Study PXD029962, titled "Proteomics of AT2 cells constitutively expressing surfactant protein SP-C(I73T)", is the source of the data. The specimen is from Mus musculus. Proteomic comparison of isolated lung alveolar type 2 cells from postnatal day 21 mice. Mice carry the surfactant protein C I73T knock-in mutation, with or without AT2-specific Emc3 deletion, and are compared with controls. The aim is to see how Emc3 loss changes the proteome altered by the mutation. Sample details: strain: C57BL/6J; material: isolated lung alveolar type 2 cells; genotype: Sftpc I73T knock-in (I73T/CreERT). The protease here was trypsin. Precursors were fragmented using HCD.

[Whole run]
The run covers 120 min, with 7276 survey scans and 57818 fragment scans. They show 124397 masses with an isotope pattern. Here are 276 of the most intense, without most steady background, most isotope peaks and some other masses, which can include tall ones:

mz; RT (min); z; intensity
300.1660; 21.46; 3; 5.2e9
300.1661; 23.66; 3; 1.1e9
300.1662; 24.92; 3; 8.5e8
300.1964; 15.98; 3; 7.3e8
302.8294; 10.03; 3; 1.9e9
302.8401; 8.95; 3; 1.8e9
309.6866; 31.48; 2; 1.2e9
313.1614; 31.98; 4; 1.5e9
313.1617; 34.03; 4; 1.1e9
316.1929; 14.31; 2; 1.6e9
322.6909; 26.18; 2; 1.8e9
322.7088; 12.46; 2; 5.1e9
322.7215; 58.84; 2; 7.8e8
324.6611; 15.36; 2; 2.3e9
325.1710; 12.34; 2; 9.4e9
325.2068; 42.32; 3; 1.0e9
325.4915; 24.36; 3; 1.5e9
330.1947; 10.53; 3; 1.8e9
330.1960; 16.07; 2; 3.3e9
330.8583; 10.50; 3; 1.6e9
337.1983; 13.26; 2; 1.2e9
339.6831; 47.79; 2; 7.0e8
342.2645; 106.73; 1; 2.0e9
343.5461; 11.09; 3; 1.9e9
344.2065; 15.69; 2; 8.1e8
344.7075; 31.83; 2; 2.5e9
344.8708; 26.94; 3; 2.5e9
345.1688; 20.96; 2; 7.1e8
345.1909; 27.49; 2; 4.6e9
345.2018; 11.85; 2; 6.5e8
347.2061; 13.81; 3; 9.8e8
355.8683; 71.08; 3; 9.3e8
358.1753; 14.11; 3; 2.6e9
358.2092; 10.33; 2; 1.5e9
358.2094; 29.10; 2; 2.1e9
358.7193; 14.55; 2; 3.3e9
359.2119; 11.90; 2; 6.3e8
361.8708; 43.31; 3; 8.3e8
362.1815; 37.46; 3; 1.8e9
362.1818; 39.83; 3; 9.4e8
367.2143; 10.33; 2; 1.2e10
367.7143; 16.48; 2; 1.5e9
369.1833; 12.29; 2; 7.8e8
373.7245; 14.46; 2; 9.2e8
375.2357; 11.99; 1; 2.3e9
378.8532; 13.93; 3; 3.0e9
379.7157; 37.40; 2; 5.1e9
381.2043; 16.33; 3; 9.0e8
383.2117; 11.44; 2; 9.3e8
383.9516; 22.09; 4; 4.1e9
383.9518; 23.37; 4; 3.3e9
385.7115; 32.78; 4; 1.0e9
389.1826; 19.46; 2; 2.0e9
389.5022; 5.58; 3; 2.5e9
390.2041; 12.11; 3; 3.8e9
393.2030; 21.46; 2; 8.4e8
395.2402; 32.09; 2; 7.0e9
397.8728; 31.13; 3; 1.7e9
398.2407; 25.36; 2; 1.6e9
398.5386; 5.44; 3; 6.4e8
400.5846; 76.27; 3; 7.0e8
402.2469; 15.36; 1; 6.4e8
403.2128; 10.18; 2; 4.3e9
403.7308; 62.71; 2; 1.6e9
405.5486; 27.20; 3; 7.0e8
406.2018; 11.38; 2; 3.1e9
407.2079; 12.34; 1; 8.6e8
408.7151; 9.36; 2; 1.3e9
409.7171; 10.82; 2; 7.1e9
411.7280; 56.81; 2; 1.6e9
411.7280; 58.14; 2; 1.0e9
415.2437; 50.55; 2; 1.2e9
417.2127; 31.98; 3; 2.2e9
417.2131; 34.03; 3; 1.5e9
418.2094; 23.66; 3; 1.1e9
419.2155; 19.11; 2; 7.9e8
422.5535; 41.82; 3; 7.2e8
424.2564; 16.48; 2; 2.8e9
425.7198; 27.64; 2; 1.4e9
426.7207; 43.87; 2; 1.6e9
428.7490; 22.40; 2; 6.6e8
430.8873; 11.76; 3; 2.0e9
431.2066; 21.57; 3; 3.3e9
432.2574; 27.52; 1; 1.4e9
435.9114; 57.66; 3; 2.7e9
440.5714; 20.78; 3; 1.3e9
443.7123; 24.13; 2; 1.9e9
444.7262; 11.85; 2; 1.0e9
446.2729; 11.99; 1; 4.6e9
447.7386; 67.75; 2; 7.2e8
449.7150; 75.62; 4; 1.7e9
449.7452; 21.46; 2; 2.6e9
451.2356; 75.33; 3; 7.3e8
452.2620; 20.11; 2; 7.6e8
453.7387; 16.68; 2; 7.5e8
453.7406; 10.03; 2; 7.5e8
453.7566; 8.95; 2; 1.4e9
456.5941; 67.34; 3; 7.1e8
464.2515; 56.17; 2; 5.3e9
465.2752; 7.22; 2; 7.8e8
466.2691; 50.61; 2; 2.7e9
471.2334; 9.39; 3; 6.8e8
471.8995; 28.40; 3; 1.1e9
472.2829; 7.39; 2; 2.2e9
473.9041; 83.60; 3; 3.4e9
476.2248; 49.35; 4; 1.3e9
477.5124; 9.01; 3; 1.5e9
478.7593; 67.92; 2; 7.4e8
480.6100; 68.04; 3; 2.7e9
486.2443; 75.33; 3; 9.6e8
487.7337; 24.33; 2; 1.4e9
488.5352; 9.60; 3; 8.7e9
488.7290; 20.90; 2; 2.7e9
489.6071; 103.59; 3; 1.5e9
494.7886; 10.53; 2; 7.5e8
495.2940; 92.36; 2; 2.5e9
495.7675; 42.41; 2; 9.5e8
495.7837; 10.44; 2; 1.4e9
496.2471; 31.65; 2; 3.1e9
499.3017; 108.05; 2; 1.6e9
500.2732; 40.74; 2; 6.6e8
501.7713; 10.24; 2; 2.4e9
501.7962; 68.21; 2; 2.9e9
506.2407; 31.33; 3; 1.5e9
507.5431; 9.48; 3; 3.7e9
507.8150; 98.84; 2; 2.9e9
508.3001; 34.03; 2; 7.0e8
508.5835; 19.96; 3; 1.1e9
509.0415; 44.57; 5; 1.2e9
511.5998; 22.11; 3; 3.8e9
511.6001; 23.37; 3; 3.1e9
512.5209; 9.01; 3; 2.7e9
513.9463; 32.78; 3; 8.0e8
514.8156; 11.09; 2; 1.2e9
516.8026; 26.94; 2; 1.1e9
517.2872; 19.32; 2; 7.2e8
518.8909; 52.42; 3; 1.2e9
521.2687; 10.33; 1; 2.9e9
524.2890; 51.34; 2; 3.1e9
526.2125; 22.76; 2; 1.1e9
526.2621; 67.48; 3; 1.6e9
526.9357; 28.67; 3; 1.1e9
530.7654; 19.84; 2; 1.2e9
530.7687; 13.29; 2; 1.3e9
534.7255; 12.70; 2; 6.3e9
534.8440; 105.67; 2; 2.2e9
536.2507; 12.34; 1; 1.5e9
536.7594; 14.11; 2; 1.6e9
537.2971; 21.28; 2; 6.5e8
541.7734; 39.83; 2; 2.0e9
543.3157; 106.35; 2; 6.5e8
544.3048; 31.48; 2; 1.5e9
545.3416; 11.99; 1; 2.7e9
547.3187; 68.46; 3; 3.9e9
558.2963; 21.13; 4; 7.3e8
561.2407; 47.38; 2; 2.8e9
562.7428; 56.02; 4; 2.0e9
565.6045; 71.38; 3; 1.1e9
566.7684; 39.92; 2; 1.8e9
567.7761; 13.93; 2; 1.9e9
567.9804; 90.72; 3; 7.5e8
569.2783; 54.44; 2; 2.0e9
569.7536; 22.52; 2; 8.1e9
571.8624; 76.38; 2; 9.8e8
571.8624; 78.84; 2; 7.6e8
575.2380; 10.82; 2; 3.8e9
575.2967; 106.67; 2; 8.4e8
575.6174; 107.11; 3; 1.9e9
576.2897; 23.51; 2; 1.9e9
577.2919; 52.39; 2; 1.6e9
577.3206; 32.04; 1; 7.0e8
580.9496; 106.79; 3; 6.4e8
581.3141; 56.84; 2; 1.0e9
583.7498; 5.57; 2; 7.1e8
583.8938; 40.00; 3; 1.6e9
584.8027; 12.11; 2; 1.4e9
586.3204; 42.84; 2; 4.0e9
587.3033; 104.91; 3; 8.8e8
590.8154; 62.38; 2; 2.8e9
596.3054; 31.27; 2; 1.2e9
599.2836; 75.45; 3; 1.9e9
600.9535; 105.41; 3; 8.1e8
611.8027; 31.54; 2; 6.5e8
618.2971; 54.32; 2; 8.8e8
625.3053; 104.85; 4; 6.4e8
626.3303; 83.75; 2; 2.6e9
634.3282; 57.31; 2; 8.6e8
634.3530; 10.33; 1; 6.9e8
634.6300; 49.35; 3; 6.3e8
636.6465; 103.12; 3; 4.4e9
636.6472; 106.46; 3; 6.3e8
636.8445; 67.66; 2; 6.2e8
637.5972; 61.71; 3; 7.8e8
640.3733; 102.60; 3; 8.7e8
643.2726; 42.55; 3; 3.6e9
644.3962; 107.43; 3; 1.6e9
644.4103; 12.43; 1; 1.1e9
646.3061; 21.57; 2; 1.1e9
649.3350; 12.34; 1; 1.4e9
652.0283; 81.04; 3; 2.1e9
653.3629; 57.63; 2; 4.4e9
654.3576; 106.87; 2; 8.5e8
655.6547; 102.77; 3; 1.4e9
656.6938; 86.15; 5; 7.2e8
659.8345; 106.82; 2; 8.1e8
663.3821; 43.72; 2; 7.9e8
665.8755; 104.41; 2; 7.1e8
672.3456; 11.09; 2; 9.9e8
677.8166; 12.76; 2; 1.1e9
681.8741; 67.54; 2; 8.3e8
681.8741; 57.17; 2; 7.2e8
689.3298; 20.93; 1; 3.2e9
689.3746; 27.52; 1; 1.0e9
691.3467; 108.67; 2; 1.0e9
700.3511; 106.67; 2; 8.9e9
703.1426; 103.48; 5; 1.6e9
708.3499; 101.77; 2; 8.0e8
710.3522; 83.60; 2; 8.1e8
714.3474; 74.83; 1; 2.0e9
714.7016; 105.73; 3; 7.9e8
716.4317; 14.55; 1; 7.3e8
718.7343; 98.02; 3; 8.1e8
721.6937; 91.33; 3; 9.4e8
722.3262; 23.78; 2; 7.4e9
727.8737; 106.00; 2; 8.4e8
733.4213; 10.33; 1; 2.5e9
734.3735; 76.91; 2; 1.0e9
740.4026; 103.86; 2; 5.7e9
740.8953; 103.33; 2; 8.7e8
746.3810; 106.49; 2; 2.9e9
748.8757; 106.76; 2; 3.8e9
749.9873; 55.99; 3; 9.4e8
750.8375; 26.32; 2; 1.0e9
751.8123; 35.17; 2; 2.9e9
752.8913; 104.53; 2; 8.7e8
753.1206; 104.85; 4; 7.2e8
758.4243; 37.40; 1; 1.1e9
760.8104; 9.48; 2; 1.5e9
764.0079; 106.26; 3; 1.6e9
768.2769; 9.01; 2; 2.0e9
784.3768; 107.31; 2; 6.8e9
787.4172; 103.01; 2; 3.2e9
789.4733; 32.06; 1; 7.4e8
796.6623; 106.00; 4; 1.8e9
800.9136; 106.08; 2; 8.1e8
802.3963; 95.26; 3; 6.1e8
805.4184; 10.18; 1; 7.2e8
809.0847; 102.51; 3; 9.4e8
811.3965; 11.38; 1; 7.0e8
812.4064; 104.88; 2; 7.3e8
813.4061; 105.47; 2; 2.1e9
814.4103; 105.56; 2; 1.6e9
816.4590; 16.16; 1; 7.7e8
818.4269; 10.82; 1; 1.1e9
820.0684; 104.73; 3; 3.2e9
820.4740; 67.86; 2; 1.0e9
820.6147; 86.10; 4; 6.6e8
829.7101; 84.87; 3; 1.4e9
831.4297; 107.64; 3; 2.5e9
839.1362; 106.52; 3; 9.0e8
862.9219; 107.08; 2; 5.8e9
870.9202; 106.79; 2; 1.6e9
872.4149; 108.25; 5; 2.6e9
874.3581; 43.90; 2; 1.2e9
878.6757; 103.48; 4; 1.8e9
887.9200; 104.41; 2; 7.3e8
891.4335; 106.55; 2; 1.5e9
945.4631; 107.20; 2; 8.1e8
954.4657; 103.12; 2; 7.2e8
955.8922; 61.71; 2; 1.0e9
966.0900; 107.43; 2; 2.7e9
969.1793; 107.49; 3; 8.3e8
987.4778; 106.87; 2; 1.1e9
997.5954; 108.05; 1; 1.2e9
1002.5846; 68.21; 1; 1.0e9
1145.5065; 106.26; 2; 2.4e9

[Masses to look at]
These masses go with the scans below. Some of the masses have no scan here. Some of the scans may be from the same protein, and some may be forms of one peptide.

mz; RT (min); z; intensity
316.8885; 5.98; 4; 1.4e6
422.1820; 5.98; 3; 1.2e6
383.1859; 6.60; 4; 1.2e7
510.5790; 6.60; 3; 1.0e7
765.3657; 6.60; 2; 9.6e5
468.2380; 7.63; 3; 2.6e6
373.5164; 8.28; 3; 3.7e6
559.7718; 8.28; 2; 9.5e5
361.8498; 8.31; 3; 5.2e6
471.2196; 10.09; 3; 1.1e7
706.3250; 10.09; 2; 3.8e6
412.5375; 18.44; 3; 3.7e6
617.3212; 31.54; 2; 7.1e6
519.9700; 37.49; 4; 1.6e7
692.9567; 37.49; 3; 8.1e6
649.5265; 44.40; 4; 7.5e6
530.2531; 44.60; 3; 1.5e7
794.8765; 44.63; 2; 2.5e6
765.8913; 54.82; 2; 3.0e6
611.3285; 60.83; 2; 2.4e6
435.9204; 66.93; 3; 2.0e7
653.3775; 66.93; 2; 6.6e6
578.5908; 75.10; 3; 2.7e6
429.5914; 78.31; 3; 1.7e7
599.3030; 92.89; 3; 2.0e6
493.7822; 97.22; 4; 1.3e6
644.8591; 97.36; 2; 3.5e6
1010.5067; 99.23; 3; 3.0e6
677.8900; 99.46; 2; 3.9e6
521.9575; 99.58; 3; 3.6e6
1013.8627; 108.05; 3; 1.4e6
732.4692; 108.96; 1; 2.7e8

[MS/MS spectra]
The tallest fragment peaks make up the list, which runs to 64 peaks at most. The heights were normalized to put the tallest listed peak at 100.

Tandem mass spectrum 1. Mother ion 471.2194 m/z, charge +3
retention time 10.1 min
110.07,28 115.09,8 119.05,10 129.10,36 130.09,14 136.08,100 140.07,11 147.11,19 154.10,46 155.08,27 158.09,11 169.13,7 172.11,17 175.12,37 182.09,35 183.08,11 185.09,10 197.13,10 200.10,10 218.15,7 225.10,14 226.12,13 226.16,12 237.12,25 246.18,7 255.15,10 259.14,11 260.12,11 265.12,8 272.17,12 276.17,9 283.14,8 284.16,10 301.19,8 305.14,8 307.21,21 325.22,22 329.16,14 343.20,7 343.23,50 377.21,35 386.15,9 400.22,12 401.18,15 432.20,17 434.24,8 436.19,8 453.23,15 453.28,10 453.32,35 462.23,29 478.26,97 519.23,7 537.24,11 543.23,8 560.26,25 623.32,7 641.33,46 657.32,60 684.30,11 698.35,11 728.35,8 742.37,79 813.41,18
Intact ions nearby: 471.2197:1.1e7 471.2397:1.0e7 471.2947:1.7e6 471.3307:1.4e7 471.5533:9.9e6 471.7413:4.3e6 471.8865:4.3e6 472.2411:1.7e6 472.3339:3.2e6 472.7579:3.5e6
Interpreted peaks: 175.12 is y1 +R | 272.17 is y2 +P | 432.20 is y3 +C[Carbamidomethyl] | 560.26 is y4 +Q | 657.32 is y5 +P | 329.16 is y5 2+ | 728.35 is y6 +A | 225.10 is b2 +HS | 684.30 is b6 | 158.09 is y1-NH3 | 255.15 is y2-NH3 | 543.23 is y4-NH3 | 436.19 is b4-H2O | 537.24 is b5-H2O | 386.15 is int PQC[Carbamidomethyl] | 110.07 is imm(H)
Proposed sequence: HSQTTEAPQC[Carbamidomethyl]PR (confident)
Another precursor seems to contribute: QATYTTTR (2+, m/z 471.24): 200.10 is b2 | 276.17 is y2 | 377.21 is y3 | 478.26 is y4 | 641.33 is y5 | 742.37 is y6 | 813.41 is y7

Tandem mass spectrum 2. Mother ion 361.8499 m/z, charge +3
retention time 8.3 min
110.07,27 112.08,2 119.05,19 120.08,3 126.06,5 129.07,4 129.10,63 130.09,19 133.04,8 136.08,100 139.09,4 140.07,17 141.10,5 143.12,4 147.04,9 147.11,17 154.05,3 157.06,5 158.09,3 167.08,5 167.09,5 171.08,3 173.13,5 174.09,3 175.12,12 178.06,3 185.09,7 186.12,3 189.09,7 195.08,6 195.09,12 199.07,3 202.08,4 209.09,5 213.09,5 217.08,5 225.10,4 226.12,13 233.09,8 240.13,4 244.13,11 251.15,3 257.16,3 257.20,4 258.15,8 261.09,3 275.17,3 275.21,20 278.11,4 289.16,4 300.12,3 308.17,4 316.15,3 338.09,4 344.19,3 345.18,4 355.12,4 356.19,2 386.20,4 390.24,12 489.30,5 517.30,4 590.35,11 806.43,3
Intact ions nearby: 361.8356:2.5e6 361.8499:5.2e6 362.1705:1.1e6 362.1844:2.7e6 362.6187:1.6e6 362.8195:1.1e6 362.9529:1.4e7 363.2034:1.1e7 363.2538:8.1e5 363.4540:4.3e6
Interpreted peaks: 147.11 is y1 +K | 275.21 is y2 +K | 390.24 is y3 +D | 489.30 is y4 +V | 590.35 is y5 +T | 806.43 is y7 +SE | 278.11 is b2 +YN | 129.10 is y1-H2O | 130.09 is y1-NH3 | 257.20 is y2-H2O | 261.09 is b2-NH3 | 316.15 is int TVD | 136.08 is imm(Y)
Proposed sequence: YNSETVDKK (confident)

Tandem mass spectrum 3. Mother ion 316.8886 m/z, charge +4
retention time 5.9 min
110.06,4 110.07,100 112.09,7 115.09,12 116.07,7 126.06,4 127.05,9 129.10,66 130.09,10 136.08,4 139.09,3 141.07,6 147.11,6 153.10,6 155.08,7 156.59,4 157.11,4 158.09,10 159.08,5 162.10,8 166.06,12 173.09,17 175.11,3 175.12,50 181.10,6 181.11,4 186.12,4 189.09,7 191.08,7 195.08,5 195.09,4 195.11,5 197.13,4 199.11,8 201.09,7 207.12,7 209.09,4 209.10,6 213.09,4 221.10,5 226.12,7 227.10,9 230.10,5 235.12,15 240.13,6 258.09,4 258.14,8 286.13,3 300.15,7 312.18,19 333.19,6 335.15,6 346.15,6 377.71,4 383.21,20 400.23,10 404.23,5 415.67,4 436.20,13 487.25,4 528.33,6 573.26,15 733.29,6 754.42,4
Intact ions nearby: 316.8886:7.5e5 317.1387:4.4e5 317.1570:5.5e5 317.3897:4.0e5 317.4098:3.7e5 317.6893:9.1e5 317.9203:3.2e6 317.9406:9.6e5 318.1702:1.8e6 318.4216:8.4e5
Interpreted peaks: 175.12 is y1 +R | 335.15 is y2 +C[Carbamidomethyl] | 436.20 is y3 +T | 573.26 is y4 +H | 733.29 is y5 +C[Carbamidomethyl] | 415.67 is y6 2+ +P | 201.09 is b2 +AE | 157.11 is y1-H2O | 158.09 is y1-NH3 | 173.09 is a2 | 110.07 is imm(H) | 112.09 is imm(R-NH3)
Proposed sequence: AEPHPC[Carbamidomethyl]HTC[Carbamidomethyl]R (confident)

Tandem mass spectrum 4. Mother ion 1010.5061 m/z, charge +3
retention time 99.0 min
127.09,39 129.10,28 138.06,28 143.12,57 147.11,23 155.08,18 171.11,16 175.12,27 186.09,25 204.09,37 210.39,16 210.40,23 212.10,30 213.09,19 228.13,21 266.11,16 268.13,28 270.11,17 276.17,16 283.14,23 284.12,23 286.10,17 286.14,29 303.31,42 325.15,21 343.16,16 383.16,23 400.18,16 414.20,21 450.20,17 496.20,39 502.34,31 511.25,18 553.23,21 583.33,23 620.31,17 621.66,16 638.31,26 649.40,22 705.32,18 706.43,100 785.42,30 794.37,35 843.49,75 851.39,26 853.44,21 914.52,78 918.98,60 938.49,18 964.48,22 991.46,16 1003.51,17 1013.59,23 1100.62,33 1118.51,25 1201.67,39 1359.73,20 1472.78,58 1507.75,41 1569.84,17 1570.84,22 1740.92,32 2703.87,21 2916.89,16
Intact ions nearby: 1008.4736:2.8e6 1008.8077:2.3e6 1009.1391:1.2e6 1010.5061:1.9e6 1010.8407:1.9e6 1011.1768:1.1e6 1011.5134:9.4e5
Interpreted peaks: 175.12 is y1 +R | 276.17 is y2 +T | 502.34 is y4 +LI | 649.40 is y5 +F | 706.43 is y6 +G | 843.49 is y7 +H | 914.52 is y8 +A | 1013.59 is y9 +V | 1100.62 is y10 +S | 1201.67 is y11 +T | 1359.73 is y13 +GT | 1472.78 is y14 +P[Oxidation] | 1569.84 is y15 +P | 785.42 is y15 2+ | 918.98 is y18 2+ +PP[Oxidation]G | 171.11 is b2 +GL | 286.14 is b3 +D | 343.16 is b4 +G | 938.49 is y19-H2O 2+ | 268.13 is b3-H2O | 325.15 is b4-H2O | 705.32 is b8-H2O | 1118.51 is b12-H2O | 143.12 is a2 | 127.09 is int GP-CO | 155.08 is int GP | 186.09 is int QG | 213.09 is int PD | 270.11 is int GPD | 283.14 is int QGP | 284.12 is int GP[Oxidation]P[Oxidation] | 286.10 is int DGP[Oxidation] | 383.16 is int P[Oxidation]GPD | 414.20 is int DGLQ | 496.20 is int P[Oxidation]P[Oxidation]GPD | 511.25 is int PDGLQ | 553.23 is int P[Oxidation]P[Oxidation]GPDG | 1570.84 is y15 isotope
Proposed sequence: GLDGP[Oxidation]P[Oxidation]GPDGLQGPP[Oxidation]GPP[Oxidation]GTTSVAHGFLITR (doubtful); GLDGPP[Oxidation]GP[Oxidation]DGLQGPP[Oxidation]GPP[Oxidation]GTTSVAHGFLITR (doubtful)
The peaks do not settle the modification site.

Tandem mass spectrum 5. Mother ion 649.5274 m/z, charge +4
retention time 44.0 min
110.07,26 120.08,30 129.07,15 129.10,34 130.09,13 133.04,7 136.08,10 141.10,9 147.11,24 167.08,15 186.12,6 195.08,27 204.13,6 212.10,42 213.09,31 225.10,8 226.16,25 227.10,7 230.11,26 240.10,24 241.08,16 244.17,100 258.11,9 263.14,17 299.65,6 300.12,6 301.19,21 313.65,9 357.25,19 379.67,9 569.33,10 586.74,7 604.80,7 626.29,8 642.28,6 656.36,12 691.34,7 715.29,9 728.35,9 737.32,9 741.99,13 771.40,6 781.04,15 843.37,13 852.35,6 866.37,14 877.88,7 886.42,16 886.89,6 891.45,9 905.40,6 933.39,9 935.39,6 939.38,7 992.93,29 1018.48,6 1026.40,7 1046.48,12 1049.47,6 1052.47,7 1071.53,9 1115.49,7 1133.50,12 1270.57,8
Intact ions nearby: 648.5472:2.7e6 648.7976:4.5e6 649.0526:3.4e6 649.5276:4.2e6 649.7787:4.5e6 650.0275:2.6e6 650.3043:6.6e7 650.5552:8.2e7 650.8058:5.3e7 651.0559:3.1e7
Interpreted peaks: nothing assigned
Proposed sequence: unidentified

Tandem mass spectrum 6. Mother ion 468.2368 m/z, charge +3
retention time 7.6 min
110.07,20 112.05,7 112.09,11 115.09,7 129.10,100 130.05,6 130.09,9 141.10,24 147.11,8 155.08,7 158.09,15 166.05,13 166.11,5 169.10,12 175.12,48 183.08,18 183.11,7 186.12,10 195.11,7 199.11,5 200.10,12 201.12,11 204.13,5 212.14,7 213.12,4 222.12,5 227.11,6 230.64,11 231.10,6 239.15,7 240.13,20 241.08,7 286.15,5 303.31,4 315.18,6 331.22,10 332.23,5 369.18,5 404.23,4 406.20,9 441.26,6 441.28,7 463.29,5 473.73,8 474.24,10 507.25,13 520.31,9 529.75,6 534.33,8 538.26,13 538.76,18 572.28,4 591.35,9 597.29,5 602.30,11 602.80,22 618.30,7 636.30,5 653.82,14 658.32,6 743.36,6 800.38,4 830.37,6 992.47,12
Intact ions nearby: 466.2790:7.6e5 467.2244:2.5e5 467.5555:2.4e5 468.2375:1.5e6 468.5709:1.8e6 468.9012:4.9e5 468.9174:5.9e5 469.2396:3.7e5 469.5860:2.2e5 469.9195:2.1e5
Interpreted peaks: 175.12 is y1 +R | 331.22 is y2 +R | 166.11 is y2 2+ | 230.64 is y3 2+ +E | 473.73 is y7 2+ | 538.26 is y8 2+ +E | 602.30 is y9 2+ +K | 200.10 is b2 +AQ | 158.09 is y1-NH3 | 222.12 is y3-NH3 2+ | 572.28 is y4-NH3 | 286.15 is y4-H2O 2+ | 830.37 is y6-NH3 | 183.08 is b2-NH3 | 112.09 is imm(R-NH3)
Proposed sequence: AQKEVEEEERR (confident)

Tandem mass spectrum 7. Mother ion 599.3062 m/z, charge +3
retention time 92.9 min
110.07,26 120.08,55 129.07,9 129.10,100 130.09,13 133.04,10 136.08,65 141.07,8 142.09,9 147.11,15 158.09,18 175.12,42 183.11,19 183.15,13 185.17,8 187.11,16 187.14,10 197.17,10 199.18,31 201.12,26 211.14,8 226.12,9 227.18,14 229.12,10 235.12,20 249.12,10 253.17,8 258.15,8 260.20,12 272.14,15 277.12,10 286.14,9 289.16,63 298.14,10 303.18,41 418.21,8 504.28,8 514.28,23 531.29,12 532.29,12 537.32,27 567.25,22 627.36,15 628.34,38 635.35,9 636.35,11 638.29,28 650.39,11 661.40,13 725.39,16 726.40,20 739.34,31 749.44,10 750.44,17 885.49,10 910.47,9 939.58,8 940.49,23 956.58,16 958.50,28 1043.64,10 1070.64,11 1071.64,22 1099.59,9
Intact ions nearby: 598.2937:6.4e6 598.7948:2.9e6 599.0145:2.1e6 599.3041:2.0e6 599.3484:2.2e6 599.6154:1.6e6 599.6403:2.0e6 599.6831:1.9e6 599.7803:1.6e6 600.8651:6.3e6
Interpreted peaks: 175.12 is y1 +R | 289.16 is y2 +N | 567.25 is y4 +YD | 638.29 is y5 +A | 739.34 is y6 +T | 229.12 is b2 +EV | 532.29 is b4 +FR | 958.50 is b8 | 158.09 is y1-NH3 | 272.14 is y2-NH3 | 514.28 is b4-H2O | 627.36 is b5-H2O | 628.34 is b5-NH3 | 725.39 is b6-NH3 | 940.49 is b8-H2O | 201.12 is a2 | 183.15 is int LP-CO | 211.14 is int LP | 120.08 is imm(F) | 136.08 is imm(Y)
Proposed sequence: EVFRLPTDVTAYDNR (confident)

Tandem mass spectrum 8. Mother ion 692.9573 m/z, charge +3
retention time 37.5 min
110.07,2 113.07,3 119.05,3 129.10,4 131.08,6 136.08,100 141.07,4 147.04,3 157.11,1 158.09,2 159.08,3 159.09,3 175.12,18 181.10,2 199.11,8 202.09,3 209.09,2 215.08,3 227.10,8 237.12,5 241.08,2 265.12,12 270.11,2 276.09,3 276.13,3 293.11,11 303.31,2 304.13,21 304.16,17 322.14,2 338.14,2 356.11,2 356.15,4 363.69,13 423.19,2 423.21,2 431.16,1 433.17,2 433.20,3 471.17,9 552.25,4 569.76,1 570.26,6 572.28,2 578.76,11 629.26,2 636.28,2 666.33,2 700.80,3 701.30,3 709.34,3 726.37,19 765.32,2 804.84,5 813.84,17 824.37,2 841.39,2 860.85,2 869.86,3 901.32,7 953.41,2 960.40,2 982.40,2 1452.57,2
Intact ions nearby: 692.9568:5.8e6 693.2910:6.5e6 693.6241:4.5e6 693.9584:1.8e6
Interpreted peaks: 175.12 is y1 +R | 304.16 is y2 +E | 433.20 is y3 +E | 726.37 is y5 +HR | 363.69 is y5 2+ | 841.39 is y6 +D | 578.76 is y8 2+ +WE | 636.28 is y9 2+ +D | 700.80 is y10 2+ +E | 765.32 is y11 2+ +E | 813.84 is y12 2+ +P | 159.08 is b2 +GT | 322.14 is b3 +Y | 157.11 is y1-H2O | 158.09 is y1-NH3 | 572.28 is y4-NH3 | 709.34 is y5-NH3 | 824.37 is y6-NH3 | 953.41 is y7-NH3 | 569.76 is y8-H2O 2+ | 804.84 is y12-H2O 2+ | 869.86 is y13-NH3 2+ | 141.07 is b2-H2O | 304.13 is b3-H2O | 433.17 is b4-H2O | 131.08 is a2 | 199.11 is int EP-CO | 209.09 is int EP-H2O | 227.10 is int EP | 237.12 is int TY-CO | 265.12 is int TY | 293.11 is int YE | 338.14 is int EPE-H2O | 356.15 is int EPE | 423.21 is int HRE | 431.16 is int EDW | 471.17 is int PEED | 552.25 is int HREE | 110.07 is imm(H) | 136.08 is imm(Y) | 159.09 is imm(W) | 701.30 is y10 2+ isotope
Proposed sequence: GTYEPEEDWEDHREER (confident)

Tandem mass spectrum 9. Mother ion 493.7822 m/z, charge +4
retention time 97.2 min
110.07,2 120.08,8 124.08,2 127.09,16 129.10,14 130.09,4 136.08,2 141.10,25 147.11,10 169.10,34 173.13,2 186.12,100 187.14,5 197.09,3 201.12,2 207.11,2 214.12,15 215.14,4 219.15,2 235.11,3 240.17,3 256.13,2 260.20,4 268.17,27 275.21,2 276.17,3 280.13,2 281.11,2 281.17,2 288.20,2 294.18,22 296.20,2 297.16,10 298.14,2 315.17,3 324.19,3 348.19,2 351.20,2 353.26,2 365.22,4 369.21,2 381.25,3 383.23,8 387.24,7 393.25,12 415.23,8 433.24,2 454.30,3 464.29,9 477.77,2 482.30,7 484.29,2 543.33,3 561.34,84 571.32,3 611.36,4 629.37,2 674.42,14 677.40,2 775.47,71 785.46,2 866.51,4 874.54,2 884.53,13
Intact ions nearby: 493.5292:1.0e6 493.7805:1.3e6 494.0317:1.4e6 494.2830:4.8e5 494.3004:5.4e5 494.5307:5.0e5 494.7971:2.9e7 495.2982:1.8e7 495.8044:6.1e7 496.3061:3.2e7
Interpreted peaks: 147.11 is y1 +K | 260.20 is y2 +I | 561.34 is y5 +GPF | 281.17 is y5 2+ | 674.42 is y6 +I | 454.30 is b4 | 129.10 is y1-H2O | 130.09 is y1-NH3 | 324.19 is b3-NH3 | 268.17 is int IGP | 415.23 is int IGPF | 120.08 is imm(F)
Proposed sequence: NLLLAREGIDSDIGPFIK isolated at M+1 (fairly confident)

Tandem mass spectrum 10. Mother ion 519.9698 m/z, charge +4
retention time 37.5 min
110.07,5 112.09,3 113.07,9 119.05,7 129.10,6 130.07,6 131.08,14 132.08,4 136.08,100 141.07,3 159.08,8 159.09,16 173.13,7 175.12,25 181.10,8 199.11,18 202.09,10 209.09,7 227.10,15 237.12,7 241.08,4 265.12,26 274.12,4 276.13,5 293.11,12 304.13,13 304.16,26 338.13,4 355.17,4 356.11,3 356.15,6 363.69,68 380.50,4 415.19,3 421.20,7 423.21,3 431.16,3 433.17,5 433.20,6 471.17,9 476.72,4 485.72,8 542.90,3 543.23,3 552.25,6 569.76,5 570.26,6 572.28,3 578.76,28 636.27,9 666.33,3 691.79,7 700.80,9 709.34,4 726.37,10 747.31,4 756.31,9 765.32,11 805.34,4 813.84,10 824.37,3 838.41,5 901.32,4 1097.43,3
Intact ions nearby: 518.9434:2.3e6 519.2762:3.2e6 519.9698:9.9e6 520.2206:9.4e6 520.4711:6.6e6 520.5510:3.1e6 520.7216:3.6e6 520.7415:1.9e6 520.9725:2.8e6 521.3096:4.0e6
Same neutral mass as scan 8, in a different charge state and at about the same time. The peaks in common include scan 8's y3, y5, y5 2+, y8 2+, y9 2+, y10 2+, y11 2+ and y12 2+.
Interpreted peaks: 175.12 is y1 +R | 304.16 is y2 +E | 433.20 is y3 +E | 726.37 is y5 +HR | 363.69 is y5 2+ | 421.20 is y6 2+ +D | 485.72 is y7 2+ +E | 578.76 is y8 2+ +W | 636.27 is y9 2+ +D | 700.80 is y10 2+ +E | 765.32 is y11 2+ +E | 813.84 is y12 2+ +P | 542.90 is y12 3+ | 159.08 is b2 +GT | 415.19 is y3-H2O | 572.28 is y4-NH3 | 709.34 is y5-NH3 | 355.17 is y5-NH3 2+ | 824.37 is y6-NH3 | 476.72 is y7-H2O 2+ | 569.76 is y8-H2O 2+ | 691.79 is y10-H2O 2+ | 756.31 is y11-H2O 2+ | 805.34 is y12-NH3 2+ | 141.07 is b2-H2O | 304.13 is b3-H2O | 433.17 is b4-H2O | 131.08 is a2 | 199.11 is int EP-CO | 209.09 is int EP-H2O | 227.10 is int EP | 237.12 is int TY-CO | 265.12 is int TY | 293.11 is int YE | 338.13 is int EPE-H2O | 356.15 is int EPE | 423.21 is int HRE | 431.16 is int EDW | 471.17 is int PEED | 552.25 is int HREE | 110.07 is imm(H) | 112.09 is imm(R-NH3) | 136.08 is imm(Y) | 159.09 is imm(W) | 543.23 is y12 3+ isotope
Proposed sequence: GTYEPEEDWEDHREER (confident)

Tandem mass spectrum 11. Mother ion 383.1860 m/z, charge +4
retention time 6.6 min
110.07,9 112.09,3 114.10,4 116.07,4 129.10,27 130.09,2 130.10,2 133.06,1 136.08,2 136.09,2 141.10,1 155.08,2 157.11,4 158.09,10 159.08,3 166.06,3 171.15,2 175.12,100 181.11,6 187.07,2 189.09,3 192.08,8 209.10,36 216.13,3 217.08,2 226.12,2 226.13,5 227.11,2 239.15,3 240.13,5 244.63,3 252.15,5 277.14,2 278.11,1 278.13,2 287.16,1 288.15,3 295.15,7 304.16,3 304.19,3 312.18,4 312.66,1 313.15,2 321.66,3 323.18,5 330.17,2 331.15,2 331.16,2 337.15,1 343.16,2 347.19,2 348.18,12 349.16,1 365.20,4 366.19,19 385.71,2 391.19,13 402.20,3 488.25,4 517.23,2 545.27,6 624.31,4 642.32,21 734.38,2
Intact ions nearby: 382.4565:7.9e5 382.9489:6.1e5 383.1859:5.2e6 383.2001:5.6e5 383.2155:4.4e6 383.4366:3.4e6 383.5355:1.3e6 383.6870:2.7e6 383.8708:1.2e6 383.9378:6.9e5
Interpreted peaks: 175.12 is y1 +R | 304.16 is y2 +E | 391.19 is y3 +S | 488.25 is y4 +P | 244.63 is y4 2+ | 545.27 is y5 +G | 642.32 is y6 +P | 321.66 is y6 2+ | 385.71 is y7 2+ +K | 216.13 is b2 +SK | 331.16 is b3 +D | 402.20 is b4 +A | 517.23 is b5 +D | 157.11 is y1-H2O | 158.09 is y1-NH3 | 624.31 is y6-H2O | 312.66 is y6-H2O 2+ | 313.15 is b3-H2O | 155.08 is int PG | 159.08 is int DA-CO | 187.07 is int DA | 189.09 is int SE-CO | 217.08 is int SE | 112.09 is imm(R-NH3)
Proposed sequence: SKDADDQKPGPSER (confident)

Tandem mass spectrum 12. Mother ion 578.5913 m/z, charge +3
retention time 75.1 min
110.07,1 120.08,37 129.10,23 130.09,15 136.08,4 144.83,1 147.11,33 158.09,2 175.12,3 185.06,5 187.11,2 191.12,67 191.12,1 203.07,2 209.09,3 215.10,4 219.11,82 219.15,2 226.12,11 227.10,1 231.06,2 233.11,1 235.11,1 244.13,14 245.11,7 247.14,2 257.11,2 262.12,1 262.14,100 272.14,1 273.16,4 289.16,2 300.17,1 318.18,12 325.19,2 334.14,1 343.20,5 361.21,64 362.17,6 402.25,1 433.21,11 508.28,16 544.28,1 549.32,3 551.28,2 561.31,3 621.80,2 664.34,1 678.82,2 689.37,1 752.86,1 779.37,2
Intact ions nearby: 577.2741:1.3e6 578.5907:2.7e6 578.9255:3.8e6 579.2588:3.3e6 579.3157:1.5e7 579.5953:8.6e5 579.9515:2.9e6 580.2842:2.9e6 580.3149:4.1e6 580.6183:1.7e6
Interpreted peaks: 175.12 is y1 +R | 289.16 is y3 +GG | 402.25 is y4 +L | 549.32 is y5 +F | 664.34 is y6 +D | 779.37 is y7 +D | 621.80 is y11 2+ | 678.82 is y12 2+ +N | 231.06 is b2 +DD | 158.09 is y1-NH3 | 272.14 is y3-NH3 | 203.07 is a2 | 120.08 is imm(F) | 136.08 is imm(Y)
Proposed sequence: DDFNSGYRDDFLGGR (fairly confident)

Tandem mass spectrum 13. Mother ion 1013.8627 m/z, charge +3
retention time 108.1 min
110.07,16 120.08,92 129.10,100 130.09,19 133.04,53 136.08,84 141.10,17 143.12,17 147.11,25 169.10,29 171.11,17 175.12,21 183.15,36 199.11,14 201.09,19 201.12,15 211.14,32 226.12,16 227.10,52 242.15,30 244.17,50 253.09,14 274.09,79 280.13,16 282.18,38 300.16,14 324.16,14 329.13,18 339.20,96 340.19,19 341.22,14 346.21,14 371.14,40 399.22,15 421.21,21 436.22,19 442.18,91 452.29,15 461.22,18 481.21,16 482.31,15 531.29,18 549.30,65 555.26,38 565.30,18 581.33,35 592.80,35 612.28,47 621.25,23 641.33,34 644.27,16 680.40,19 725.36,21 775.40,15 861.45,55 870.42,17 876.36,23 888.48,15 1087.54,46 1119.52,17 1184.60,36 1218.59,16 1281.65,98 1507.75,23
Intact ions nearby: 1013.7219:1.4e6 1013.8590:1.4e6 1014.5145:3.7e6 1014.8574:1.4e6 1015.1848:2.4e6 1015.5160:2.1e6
Interpreted peaks: 147.11 is y1 +K | 346.21 is y3 +AQ | 861.45 is y8 | 1087.54 is y10 +PE | 1184.60 is y11 +P | 592.80 is y11 2+ | 1281.65 is y12 +P | 641.33 is y12 2+ | 1507.75 is y14 +PE | 274.09 is b2 +[Acetyl]-AC[Carbamidomethyl] | 371.14 is b3 +P | 442.18 is b4 +A | 555.26 is b5 +L | 612.28 is b6 +G | 725.36 is b7 +L | 129.10 is y1-H2O | 130.09 is y1-NH3 | 242.15 is int ALG | 282.18 is int PAL | 300.16 is int GLE | 324.16 is int PEP | 329.13 is int C[Carbamidomethyl]PA | 339.20 is int LQP | 341.22 is int VLQ | 399.22 is int GLEV | 421.21 is int PEPP | 452.29 is int LQPL | 565.30 is int PLQPE | 581.33 is int PALGLE | 120.08 is imm(F) | 133.04 is imm(C(cam))
Proposed sequence: [Acetyl]-AC[Carbamidomethyl]PALGLEVLQPLQPEPPPEPAFAEAQK (fairly confident)

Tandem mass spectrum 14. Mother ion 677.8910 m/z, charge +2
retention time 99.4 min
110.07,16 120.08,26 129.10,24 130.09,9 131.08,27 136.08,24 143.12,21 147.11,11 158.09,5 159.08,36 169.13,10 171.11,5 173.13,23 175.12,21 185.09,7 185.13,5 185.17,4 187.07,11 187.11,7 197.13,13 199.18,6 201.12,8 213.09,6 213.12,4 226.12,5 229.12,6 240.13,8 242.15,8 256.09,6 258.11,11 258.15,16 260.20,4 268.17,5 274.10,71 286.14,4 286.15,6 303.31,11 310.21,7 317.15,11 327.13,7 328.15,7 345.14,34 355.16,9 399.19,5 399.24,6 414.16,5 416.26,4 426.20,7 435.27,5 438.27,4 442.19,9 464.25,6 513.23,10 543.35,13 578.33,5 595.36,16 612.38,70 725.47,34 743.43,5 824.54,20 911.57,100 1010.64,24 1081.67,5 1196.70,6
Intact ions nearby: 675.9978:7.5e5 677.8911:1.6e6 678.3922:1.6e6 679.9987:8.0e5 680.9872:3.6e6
Interpreted peaks: 175.12 is y1 +R | 416.26 is y3 +LQ | 612.38 is y5 +PV | 725.47 is y6 +I | 824.54 is y7 +V | 911.57 is y8 +S | 1010.64 is y9 +V | 1081.67 is y10 +A | 1196.70 is y11 +D | 159.08 is b2 +SA | 274.10 is b3 +D | 345.14 is b4 +A | 158.09 is y1-NH3 | 286.15 is y2-NH3 | 399.24 is y3-NH3 | 595.36 is y5-NH3 | 256.09 is b3-H2O | 327.13 is b4-H2O | 426.20 is b5-H2O | 513.23 is b6-H2O | 131.08 is a2 | 317.15 is a4 | 143.12 is int AV-CO | 169.13 is int PV-CO | 171.11 is int AV | 187.07 is int AD | 187.11 is int VS | 197.13 is int PV | 240.13 is int AVS-H2O | 242.15 is int LQ | 258.11 is int ADA | 258.15 is int AVS | 286.14 is int DAV | 310.21 is int VIP | 438.27 is int PVLQ
Proposed sequence: SADAVSVIPVLQR (confident)

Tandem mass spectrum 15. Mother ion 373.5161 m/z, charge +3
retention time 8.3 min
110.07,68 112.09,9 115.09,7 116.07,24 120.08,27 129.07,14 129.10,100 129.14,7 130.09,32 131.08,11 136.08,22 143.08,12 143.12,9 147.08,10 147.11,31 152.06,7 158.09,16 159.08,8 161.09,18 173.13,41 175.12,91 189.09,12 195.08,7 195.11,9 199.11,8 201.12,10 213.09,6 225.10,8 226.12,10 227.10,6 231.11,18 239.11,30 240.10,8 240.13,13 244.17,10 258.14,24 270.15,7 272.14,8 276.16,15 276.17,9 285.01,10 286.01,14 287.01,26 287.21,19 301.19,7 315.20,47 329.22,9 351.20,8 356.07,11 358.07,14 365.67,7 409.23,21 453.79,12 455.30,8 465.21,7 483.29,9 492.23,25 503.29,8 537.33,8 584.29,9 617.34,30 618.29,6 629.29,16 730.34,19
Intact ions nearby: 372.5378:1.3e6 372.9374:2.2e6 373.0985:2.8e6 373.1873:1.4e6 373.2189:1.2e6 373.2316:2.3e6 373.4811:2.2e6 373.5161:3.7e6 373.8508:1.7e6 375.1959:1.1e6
Interpreted peaks: 147.11 is y1 +K | 276.16 is y2 +E | 492.23 is y4 +SE | 629.29 is y5 +H | 730.34 is y6 +T | 365.67 is y6 2+ | 189.09 is b2 +TS | 129.10 is y1-H2O | 130.09 is y1-NH3 | 258.14 is y2-H2O | 161.09 is a2 | 110.07 is imm(H)
Proposed sequence: TSSLTHSEEK (confident)

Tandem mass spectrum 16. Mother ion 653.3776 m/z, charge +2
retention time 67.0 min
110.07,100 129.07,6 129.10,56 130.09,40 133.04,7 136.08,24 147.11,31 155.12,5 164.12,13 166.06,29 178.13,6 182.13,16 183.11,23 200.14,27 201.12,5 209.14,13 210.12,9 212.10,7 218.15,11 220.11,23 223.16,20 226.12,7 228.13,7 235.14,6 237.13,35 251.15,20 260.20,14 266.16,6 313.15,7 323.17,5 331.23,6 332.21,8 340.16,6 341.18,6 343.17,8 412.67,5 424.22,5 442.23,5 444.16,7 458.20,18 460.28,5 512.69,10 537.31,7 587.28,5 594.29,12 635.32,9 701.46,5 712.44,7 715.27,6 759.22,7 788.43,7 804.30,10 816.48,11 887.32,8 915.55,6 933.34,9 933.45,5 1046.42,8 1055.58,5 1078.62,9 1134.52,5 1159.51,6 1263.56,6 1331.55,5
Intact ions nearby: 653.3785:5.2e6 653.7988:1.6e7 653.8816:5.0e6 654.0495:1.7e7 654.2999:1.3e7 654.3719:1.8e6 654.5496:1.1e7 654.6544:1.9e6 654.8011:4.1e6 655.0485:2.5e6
Interpreted peaks: 147.11 is y1 +K | 260.20 is y2 +L | 460.28 is y4 +AE | 701.46 is y6 +KL | 816.48 is y7 +D | 915.55 is y8 +V | 1078.62 is y9 +Y | 228.13 is b2 +QV | 129.10 is y1-H2O | 130.09 is y1-NH3 | 210.12 is b2-H2O | 587.28 is b5-H2O | 200.14 is a2 | 136.08 is imm(Y)
Proposed sequence: QVYVDKLAELK (confident)

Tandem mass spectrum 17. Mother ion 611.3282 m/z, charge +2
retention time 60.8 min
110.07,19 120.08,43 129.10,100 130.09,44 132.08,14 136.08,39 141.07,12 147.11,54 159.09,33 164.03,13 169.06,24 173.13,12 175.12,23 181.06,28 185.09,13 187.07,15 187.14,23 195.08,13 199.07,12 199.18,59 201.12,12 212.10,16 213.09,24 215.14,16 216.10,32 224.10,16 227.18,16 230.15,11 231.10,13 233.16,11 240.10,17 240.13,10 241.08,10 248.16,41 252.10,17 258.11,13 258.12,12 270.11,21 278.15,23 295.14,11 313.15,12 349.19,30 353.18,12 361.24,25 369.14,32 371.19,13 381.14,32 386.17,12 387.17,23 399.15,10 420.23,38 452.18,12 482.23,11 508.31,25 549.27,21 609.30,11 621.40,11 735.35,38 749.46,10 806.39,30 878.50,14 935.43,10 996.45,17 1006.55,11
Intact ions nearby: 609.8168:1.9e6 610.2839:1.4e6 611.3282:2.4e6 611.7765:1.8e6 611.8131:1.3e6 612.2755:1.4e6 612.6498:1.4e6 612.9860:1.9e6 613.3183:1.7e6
Interpreted peaks: 147.11 is y1 +K | 248.16 is y2 +T | 361.24 is y3 +L | 508.31 is y4 +F | 621.40 is y5 +L | 749.46 is y6 +Q | 878.50 is y7 +E | 1006.55 is y8 +Q | 216.10 is b2 +SQ | 129.10 is y1-H2O | 130.09 is y1-NH3 | 230.15 is y2-H2O | 199.07 is b2-NH3 | 353.18 is int EQL-H2O | 371.19 is int EQL | 386.17 is int QQE | 120.08 is imm(F)
Proposed sequence: SQQEQLFLTK (confident)
Another precursor seems to contribute: EGTEAWEAAMK (2+, m/z 611.78): 187.07 is b2 | 278.15 is y2 | 349.19 is y3 | 420.23 is y4 | 549.27 is y5 | 735.35 is y6 | 806.39 is y7 | 935.43 is y8

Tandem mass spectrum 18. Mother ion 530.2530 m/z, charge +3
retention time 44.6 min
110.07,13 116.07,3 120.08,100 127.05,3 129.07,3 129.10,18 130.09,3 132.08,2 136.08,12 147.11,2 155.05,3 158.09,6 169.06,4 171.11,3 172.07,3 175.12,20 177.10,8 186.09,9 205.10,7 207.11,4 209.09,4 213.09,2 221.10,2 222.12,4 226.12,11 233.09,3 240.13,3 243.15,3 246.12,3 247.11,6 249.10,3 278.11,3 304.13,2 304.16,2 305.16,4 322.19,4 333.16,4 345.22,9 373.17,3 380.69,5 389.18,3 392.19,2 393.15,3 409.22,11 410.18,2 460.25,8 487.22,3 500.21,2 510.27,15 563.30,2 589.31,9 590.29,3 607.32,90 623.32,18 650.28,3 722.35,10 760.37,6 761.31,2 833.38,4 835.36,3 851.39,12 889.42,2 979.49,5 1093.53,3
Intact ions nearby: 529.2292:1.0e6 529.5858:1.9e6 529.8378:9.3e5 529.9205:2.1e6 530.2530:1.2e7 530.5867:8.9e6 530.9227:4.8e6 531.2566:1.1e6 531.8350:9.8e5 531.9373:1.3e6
Interpreted peaks: 175.12 is y1 +R | 322.19 is y2 +F | 409.22 is y3 +S | 510.27 is y4 +T | 607.32 is y5 +P | 304.16 is y5 2+ | 722.35 is y6 +D | 851.39 is y7 +E | 979.49 is y8 +K | 1093.53 is y9 +N | 205.10 is b2 +FG | 333.16 is b3 +Q | 158.09 is y1-NH3 | 392.19 is y3-NH3 | 589.31 is y5-H2O | 590.29 is y5-NH3 | 833.38 is y7-H2O | 177.10 is a2 | 305.16 is a3 | 186.09 is int GQ | 213.09 is int DP | 243.15 is int NK | 278.11 is int YN | 373.17 is int KED | 487.22 is int NKED | 120.08 is imm(F) | 136.08 is imm(Y)
Proposed sequence: FGQYNKEDPTSFR (confident)

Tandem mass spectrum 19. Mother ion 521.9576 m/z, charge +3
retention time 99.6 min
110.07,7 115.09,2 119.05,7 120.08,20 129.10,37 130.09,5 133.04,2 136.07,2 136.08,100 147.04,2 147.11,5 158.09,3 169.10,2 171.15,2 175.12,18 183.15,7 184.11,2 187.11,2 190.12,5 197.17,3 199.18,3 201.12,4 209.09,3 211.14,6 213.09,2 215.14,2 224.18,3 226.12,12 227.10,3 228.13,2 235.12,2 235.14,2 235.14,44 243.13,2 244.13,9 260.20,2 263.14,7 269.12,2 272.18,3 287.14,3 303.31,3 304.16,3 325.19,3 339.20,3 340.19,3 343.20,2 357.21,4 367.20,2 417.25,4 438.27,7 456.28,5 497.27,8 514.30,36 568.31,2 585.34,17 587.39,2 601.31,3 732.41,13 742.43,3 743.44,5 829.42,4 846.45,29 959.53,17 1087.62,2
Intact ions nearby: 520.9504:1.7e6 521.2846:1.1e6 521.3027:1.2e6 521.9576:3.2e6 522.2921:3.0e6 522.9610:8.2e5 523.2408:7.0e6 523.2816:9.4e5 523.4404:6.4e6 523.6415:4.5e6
Interpreted peaks: 175.12 is y1 +R | 304.16 is y2 +E | 417.25 is y3 +L | 514.30 is y4 +P | 585.34 is y5 +A | 732.41 is y6 +F | 846.45 is y7 +N | 959.53 is y8 +L | 1087.62 is y9 +K | 263.14 is b2 +YV | 158.09 is y1-NH3 | 287.14 is y2-NH3 | 497.27 is y4-NH3 | 568.31 is y5-NH3 | 829.42 is y7-NH3 | 235.14 is a2 | 169.10 is int AP | 183.15 is int PL-CO | 211.14 is int PL | 215.14 is int LE-CO | 228.13 is int LN | 243.13 is int LE | 244.13 is int DK | 340.19 is int PLE | 343.20 is int VDK | 357.21 is int DKL | 456.28 is int VDKL | 120.08 is imm(F) | 136.08 is imm(Y)
Proposed sequence: YVVDKLNFAPLER (confident)

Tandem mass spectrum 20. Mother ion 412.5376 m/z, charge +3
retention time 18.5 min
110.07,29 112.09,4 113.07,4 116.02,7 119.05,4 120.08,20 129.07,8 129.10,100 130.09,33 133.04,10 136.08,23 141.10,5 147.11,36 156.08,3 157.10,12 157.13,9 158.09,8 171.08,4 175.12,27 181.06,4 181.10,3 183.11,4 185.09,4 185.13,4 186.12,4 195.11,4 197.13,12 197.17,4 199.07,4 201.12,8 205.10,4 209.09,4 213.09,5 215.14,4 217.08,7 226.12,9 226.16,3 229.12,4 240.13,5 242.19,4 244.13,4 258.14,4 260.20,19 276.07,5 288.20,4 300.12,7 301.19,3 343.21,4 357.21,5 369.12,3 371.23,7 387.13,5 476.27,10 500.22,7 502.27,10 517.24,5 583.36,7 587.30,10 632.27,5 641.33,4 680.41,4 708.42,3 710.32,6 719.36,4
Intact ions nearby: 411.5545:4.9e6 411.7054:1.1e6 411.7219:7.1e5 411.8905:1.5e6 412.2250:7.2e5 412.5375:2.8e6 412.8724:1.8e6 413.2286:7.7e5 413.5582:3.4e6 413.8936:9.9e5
Interpreted peaks: 147.11 is y1 +K | 260.20 is y2 +I | 476.27 is y4 +SE | 719.36 is y6 +DQ | 276.07 is b2 +C[Carbamidomethyl]D | 517.24 is b4 +KL | 632.27 is b5 +D | 129.10 is y1-H2O | 130.09 is y1-NH3 | 242.19 is y2-H2O | 371.23 is y3-H2O | 587.30 is y5-NH3 | 387.13 is b3-NH3 | 500.22 is b4-NH3 | 133.04 is a1 | 357.21 is int DKL
Proposed sequence: C[Carbamidomethyl]DKLDQSEIK (confident)

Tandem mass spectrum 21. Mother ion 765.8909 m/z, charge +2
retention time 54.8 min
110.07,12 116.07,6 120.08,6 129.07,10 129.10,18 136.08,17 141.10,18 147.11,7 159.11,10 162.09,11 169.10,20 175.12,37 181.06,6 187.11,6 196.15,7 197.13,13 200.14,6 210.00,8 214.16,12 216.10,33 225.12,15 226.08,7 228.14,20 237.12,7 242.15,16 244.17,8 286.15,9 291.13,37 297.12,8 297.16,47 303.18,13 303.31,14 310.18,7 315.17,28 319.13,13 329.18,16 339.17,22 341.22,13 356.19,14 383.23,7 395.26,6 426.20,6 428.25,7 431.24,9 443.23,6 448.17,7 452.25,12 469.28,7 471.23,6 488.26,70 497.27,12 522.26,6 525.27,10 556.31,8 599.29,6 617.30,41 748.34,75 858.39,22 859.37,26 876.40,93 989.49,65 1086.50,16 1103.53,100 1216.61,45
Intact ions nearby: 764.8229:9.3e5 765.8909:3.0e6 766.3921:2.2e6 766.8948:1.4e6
Interpreted peaks: 175.12 is y1 +R | 303.18 is y2 +Q | 431.24 is y3 +Q | 488.26 is y4 +G | 617.30 is y5 +E | 748.34 is y6 +M | 876.40 is y7 +Q | 989.49 is y8 +L | 1103.53 is y9 +N | 1216.61 is y10 +L | 187.11 is b2 +VS | 315.17 is b3 +Q | 428.25 is b4 +L | 286.15 is y2-NH3 | 471.23 is y4-NH3 | 599.29 is y5-H2O | 858.39 is y7-H2O | 859.37 is y7-NH3 | 1086.50 is y9-NH3 | 169.10 is b2-H2O | 297.16 is b3-H2O | 525.27 is b5-NH3 | 159.11 is a2 | 200.14 is int LN-CO | 214.16 is int QL-CO | 216.10 is int SQ | 228.14 is int LN | 242.15 is int QL | 329.18 is int SQL | 341.22 is int LNL | 356.19 is int QLN | 443.23 is int SQLN | 469.28 is int QLNL
Proposed sequence: VSQLNLQMEGQQR (confident)

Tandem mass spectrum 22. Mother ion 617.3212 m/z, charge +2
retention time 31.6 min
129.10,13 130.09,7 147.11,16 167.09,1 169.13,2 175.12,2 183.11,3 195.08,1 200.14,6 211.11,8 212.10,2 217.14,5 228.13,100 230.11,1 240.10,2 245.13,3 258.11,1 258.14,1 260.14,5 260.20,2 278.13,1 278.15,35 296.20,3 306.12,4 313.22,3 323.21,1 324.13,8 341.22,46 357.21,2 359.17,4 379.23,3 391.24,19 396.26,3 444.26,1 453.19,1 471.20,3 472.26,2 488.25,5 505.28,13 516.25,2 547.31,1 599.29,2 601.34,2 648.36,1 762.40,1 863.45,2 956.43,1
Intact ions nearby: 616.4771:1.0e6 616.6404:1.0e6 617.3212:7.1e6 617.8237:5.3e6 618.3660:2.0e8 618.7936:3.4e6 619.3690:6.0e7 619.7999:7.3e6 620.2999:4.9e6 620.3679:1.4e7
Interpreted peaks: 147.11 is y1 +K | 260.20 is y2 +L | 547.31 is y5 +SAE | 648.36 is y6 +T | 762.40 is y7 +N | 863.45 is y8 +T | 258.11 is b2 +QE | 129.10 is y1-H2O | 130.09 is y1-NH3 | 240.10 is b2-H2O | 956.43 is b9-H2O | 230.11 is a2
Proposed sequence: QELTNTSAELK (fairly confident)

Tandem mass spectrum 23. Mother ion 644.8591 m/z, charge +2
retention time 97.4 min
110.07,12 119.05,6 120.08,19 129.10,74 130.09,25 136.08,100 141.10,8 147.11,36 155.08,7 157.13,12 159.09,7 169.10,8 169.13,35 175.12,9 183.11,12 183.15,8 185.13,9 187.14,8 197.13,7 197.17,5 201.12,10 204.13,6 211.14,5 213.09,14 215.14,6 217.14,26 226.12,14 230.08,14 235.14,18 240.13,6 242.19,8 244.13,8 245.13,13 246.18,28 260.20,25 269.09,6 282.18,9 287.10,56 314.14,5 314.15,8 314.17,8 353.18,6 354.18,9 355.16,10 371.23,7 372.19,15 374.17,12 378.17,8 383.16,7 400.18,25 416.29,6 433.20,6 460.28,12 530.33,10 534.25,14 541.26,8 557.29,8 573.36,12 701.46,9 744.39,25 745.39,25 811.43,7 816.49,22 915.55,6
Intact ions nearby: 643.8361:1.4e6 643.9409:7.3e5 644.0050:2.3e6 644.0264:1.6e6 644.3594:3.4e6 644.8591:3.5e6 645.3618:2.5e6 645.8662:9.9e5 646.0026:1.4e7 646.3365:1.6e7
Relative to scan 16, the neutral mass is about 17.04 Da lighter. Shared peaks include scan 16's y1, y2, y4, y6, y7 and y8.
Interpreted peaks: 147.11 is y1 +K | 260.20 is y2 +L | 460.28 is y4 +AE | 573.36 is y5 +L | 701.46 is y6 +K | 816.49 is y7 +D | 915.55 is y8 +V | 374.17 is b3 +[Gln->pyro-Glu]-QVY | 129.10 is y1-H2O | 130.09 is y1-NH3 | 242.19 is y2-H2O | 371.23 is y3-H2O | 811.43 is b7-H2O | 183.11 is a2 | 314.17 is int LAE | 378.17 is int YVD | 136.08 is imm(Y)
Proposed sequence: [Gln->pyro-Glu]-QVYVDKLAELK (fairly confident)

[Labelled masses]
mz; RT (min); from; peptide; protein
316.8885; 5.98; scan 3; AEPHPC[Carbamidomethyl]HTC[Carbamidomethyl]R; Creld1
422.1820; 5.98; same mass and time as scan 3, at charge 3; AEPHPC[Carbamidomethyl]HTC[Carbamidomethyl]R; Creld1
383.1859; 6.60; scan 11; SKDADDQKPGPSER; Safb
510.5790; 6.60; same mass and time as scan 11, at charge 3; SKDADDQKPGPSER; Safb
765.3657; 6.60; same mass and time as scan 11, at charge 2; SKDADDQKPGPSER; Safb
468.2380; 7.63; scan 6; AQKEVEEEERR; Limch1
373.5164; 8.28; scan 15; TSSLTHSEEK; Ranbp3
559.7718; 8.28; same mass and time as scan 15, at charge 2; TSSLTHSEEK; Ranbp3
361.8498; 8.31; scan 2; YNSETVDKK; Nrdc
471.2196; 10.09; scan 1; HSQTTEAPQC[Carbamidomethyl]PR; Col4a5
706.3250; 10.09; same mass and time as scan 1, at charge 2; HSQTTEAPQC[Carbamidomethyl]PR; Col4a5
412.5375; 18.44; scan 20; C[Carbamidomethyl]DKLDQSEIK; Dock9
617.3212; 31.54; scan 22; QELTNTSAELK; Lrrc45
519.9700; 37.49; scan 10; GTYEPEEDWEDHREER; Aqp5
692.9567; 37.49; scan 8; GTYEPEEDWEDHREER; Aqp5
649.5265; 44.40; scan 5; not assigned; -
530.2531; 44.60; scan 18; FGQYNKEDPTSFR; Sec23b
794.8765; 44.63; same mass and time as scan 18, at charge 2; FGQYNKEDPTSFR; Sec23b
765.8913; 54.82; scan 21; VSQLNLQMEGQQR; Lrrc45
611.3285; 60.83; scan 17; SQQEQLFLTK; Lrrc45
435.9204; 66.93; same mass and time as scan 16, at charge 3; QVYVDKLAELK; Hspa4
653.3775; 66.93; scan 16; QVYVDKLAELK; Hspa4
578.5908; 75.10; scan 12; DDFNSGYRDDFLGGR; Eif4h
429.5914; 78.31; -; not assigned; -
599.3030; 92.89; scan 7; EVFRLPTDVTAYDNR; Nudcd1
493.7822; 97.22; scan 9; NLLLAREGIDSDIGPFIK isolated at M+1; -
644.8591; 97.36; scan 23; [Gln->pyro-Glu]-QVYVDKLAELK; Hspa4
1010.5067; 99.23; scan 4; GLDGP[Oxidation]P[Oxidation]GPDGLQGPP[Oxidation]GPP[Oxidation]GTTSVAHGFLITR (only a guess); Col4a5, if the peptide is right
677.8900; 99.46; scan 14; SADAVSVIPVLQR; Nudt5
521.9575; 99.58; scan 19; YVVDKLNFAPLER; Nrdc
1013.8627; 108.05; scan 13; [Acetyl]-AC[Carbamidomethyl]PALGLEVLQPLQPEPPPEPAFAEAQK; Limch1
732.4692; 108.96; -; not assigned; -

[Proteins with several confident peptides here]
- Scans 2 and 19: 2 peptides of Nardilysin (Nrdc, Q8BHG1). These scans cover residues 887-899 and 997-1005 of its 1161 residues.
- Scans 6 and 13: 2 peptides of LIM and calponin homology domains-containing protein 1 (Limch1, Q3UH68). These scans cover residues 2-29 and 806-816 of its 1057 residues.
- Scans 17, 21 and 22: 3 peptides of Leucine-rich repeat-containing protein 45 (Lrrc45, Q8CIM1). These scans cover residues 385-405 and 537-549 of its 670 residues.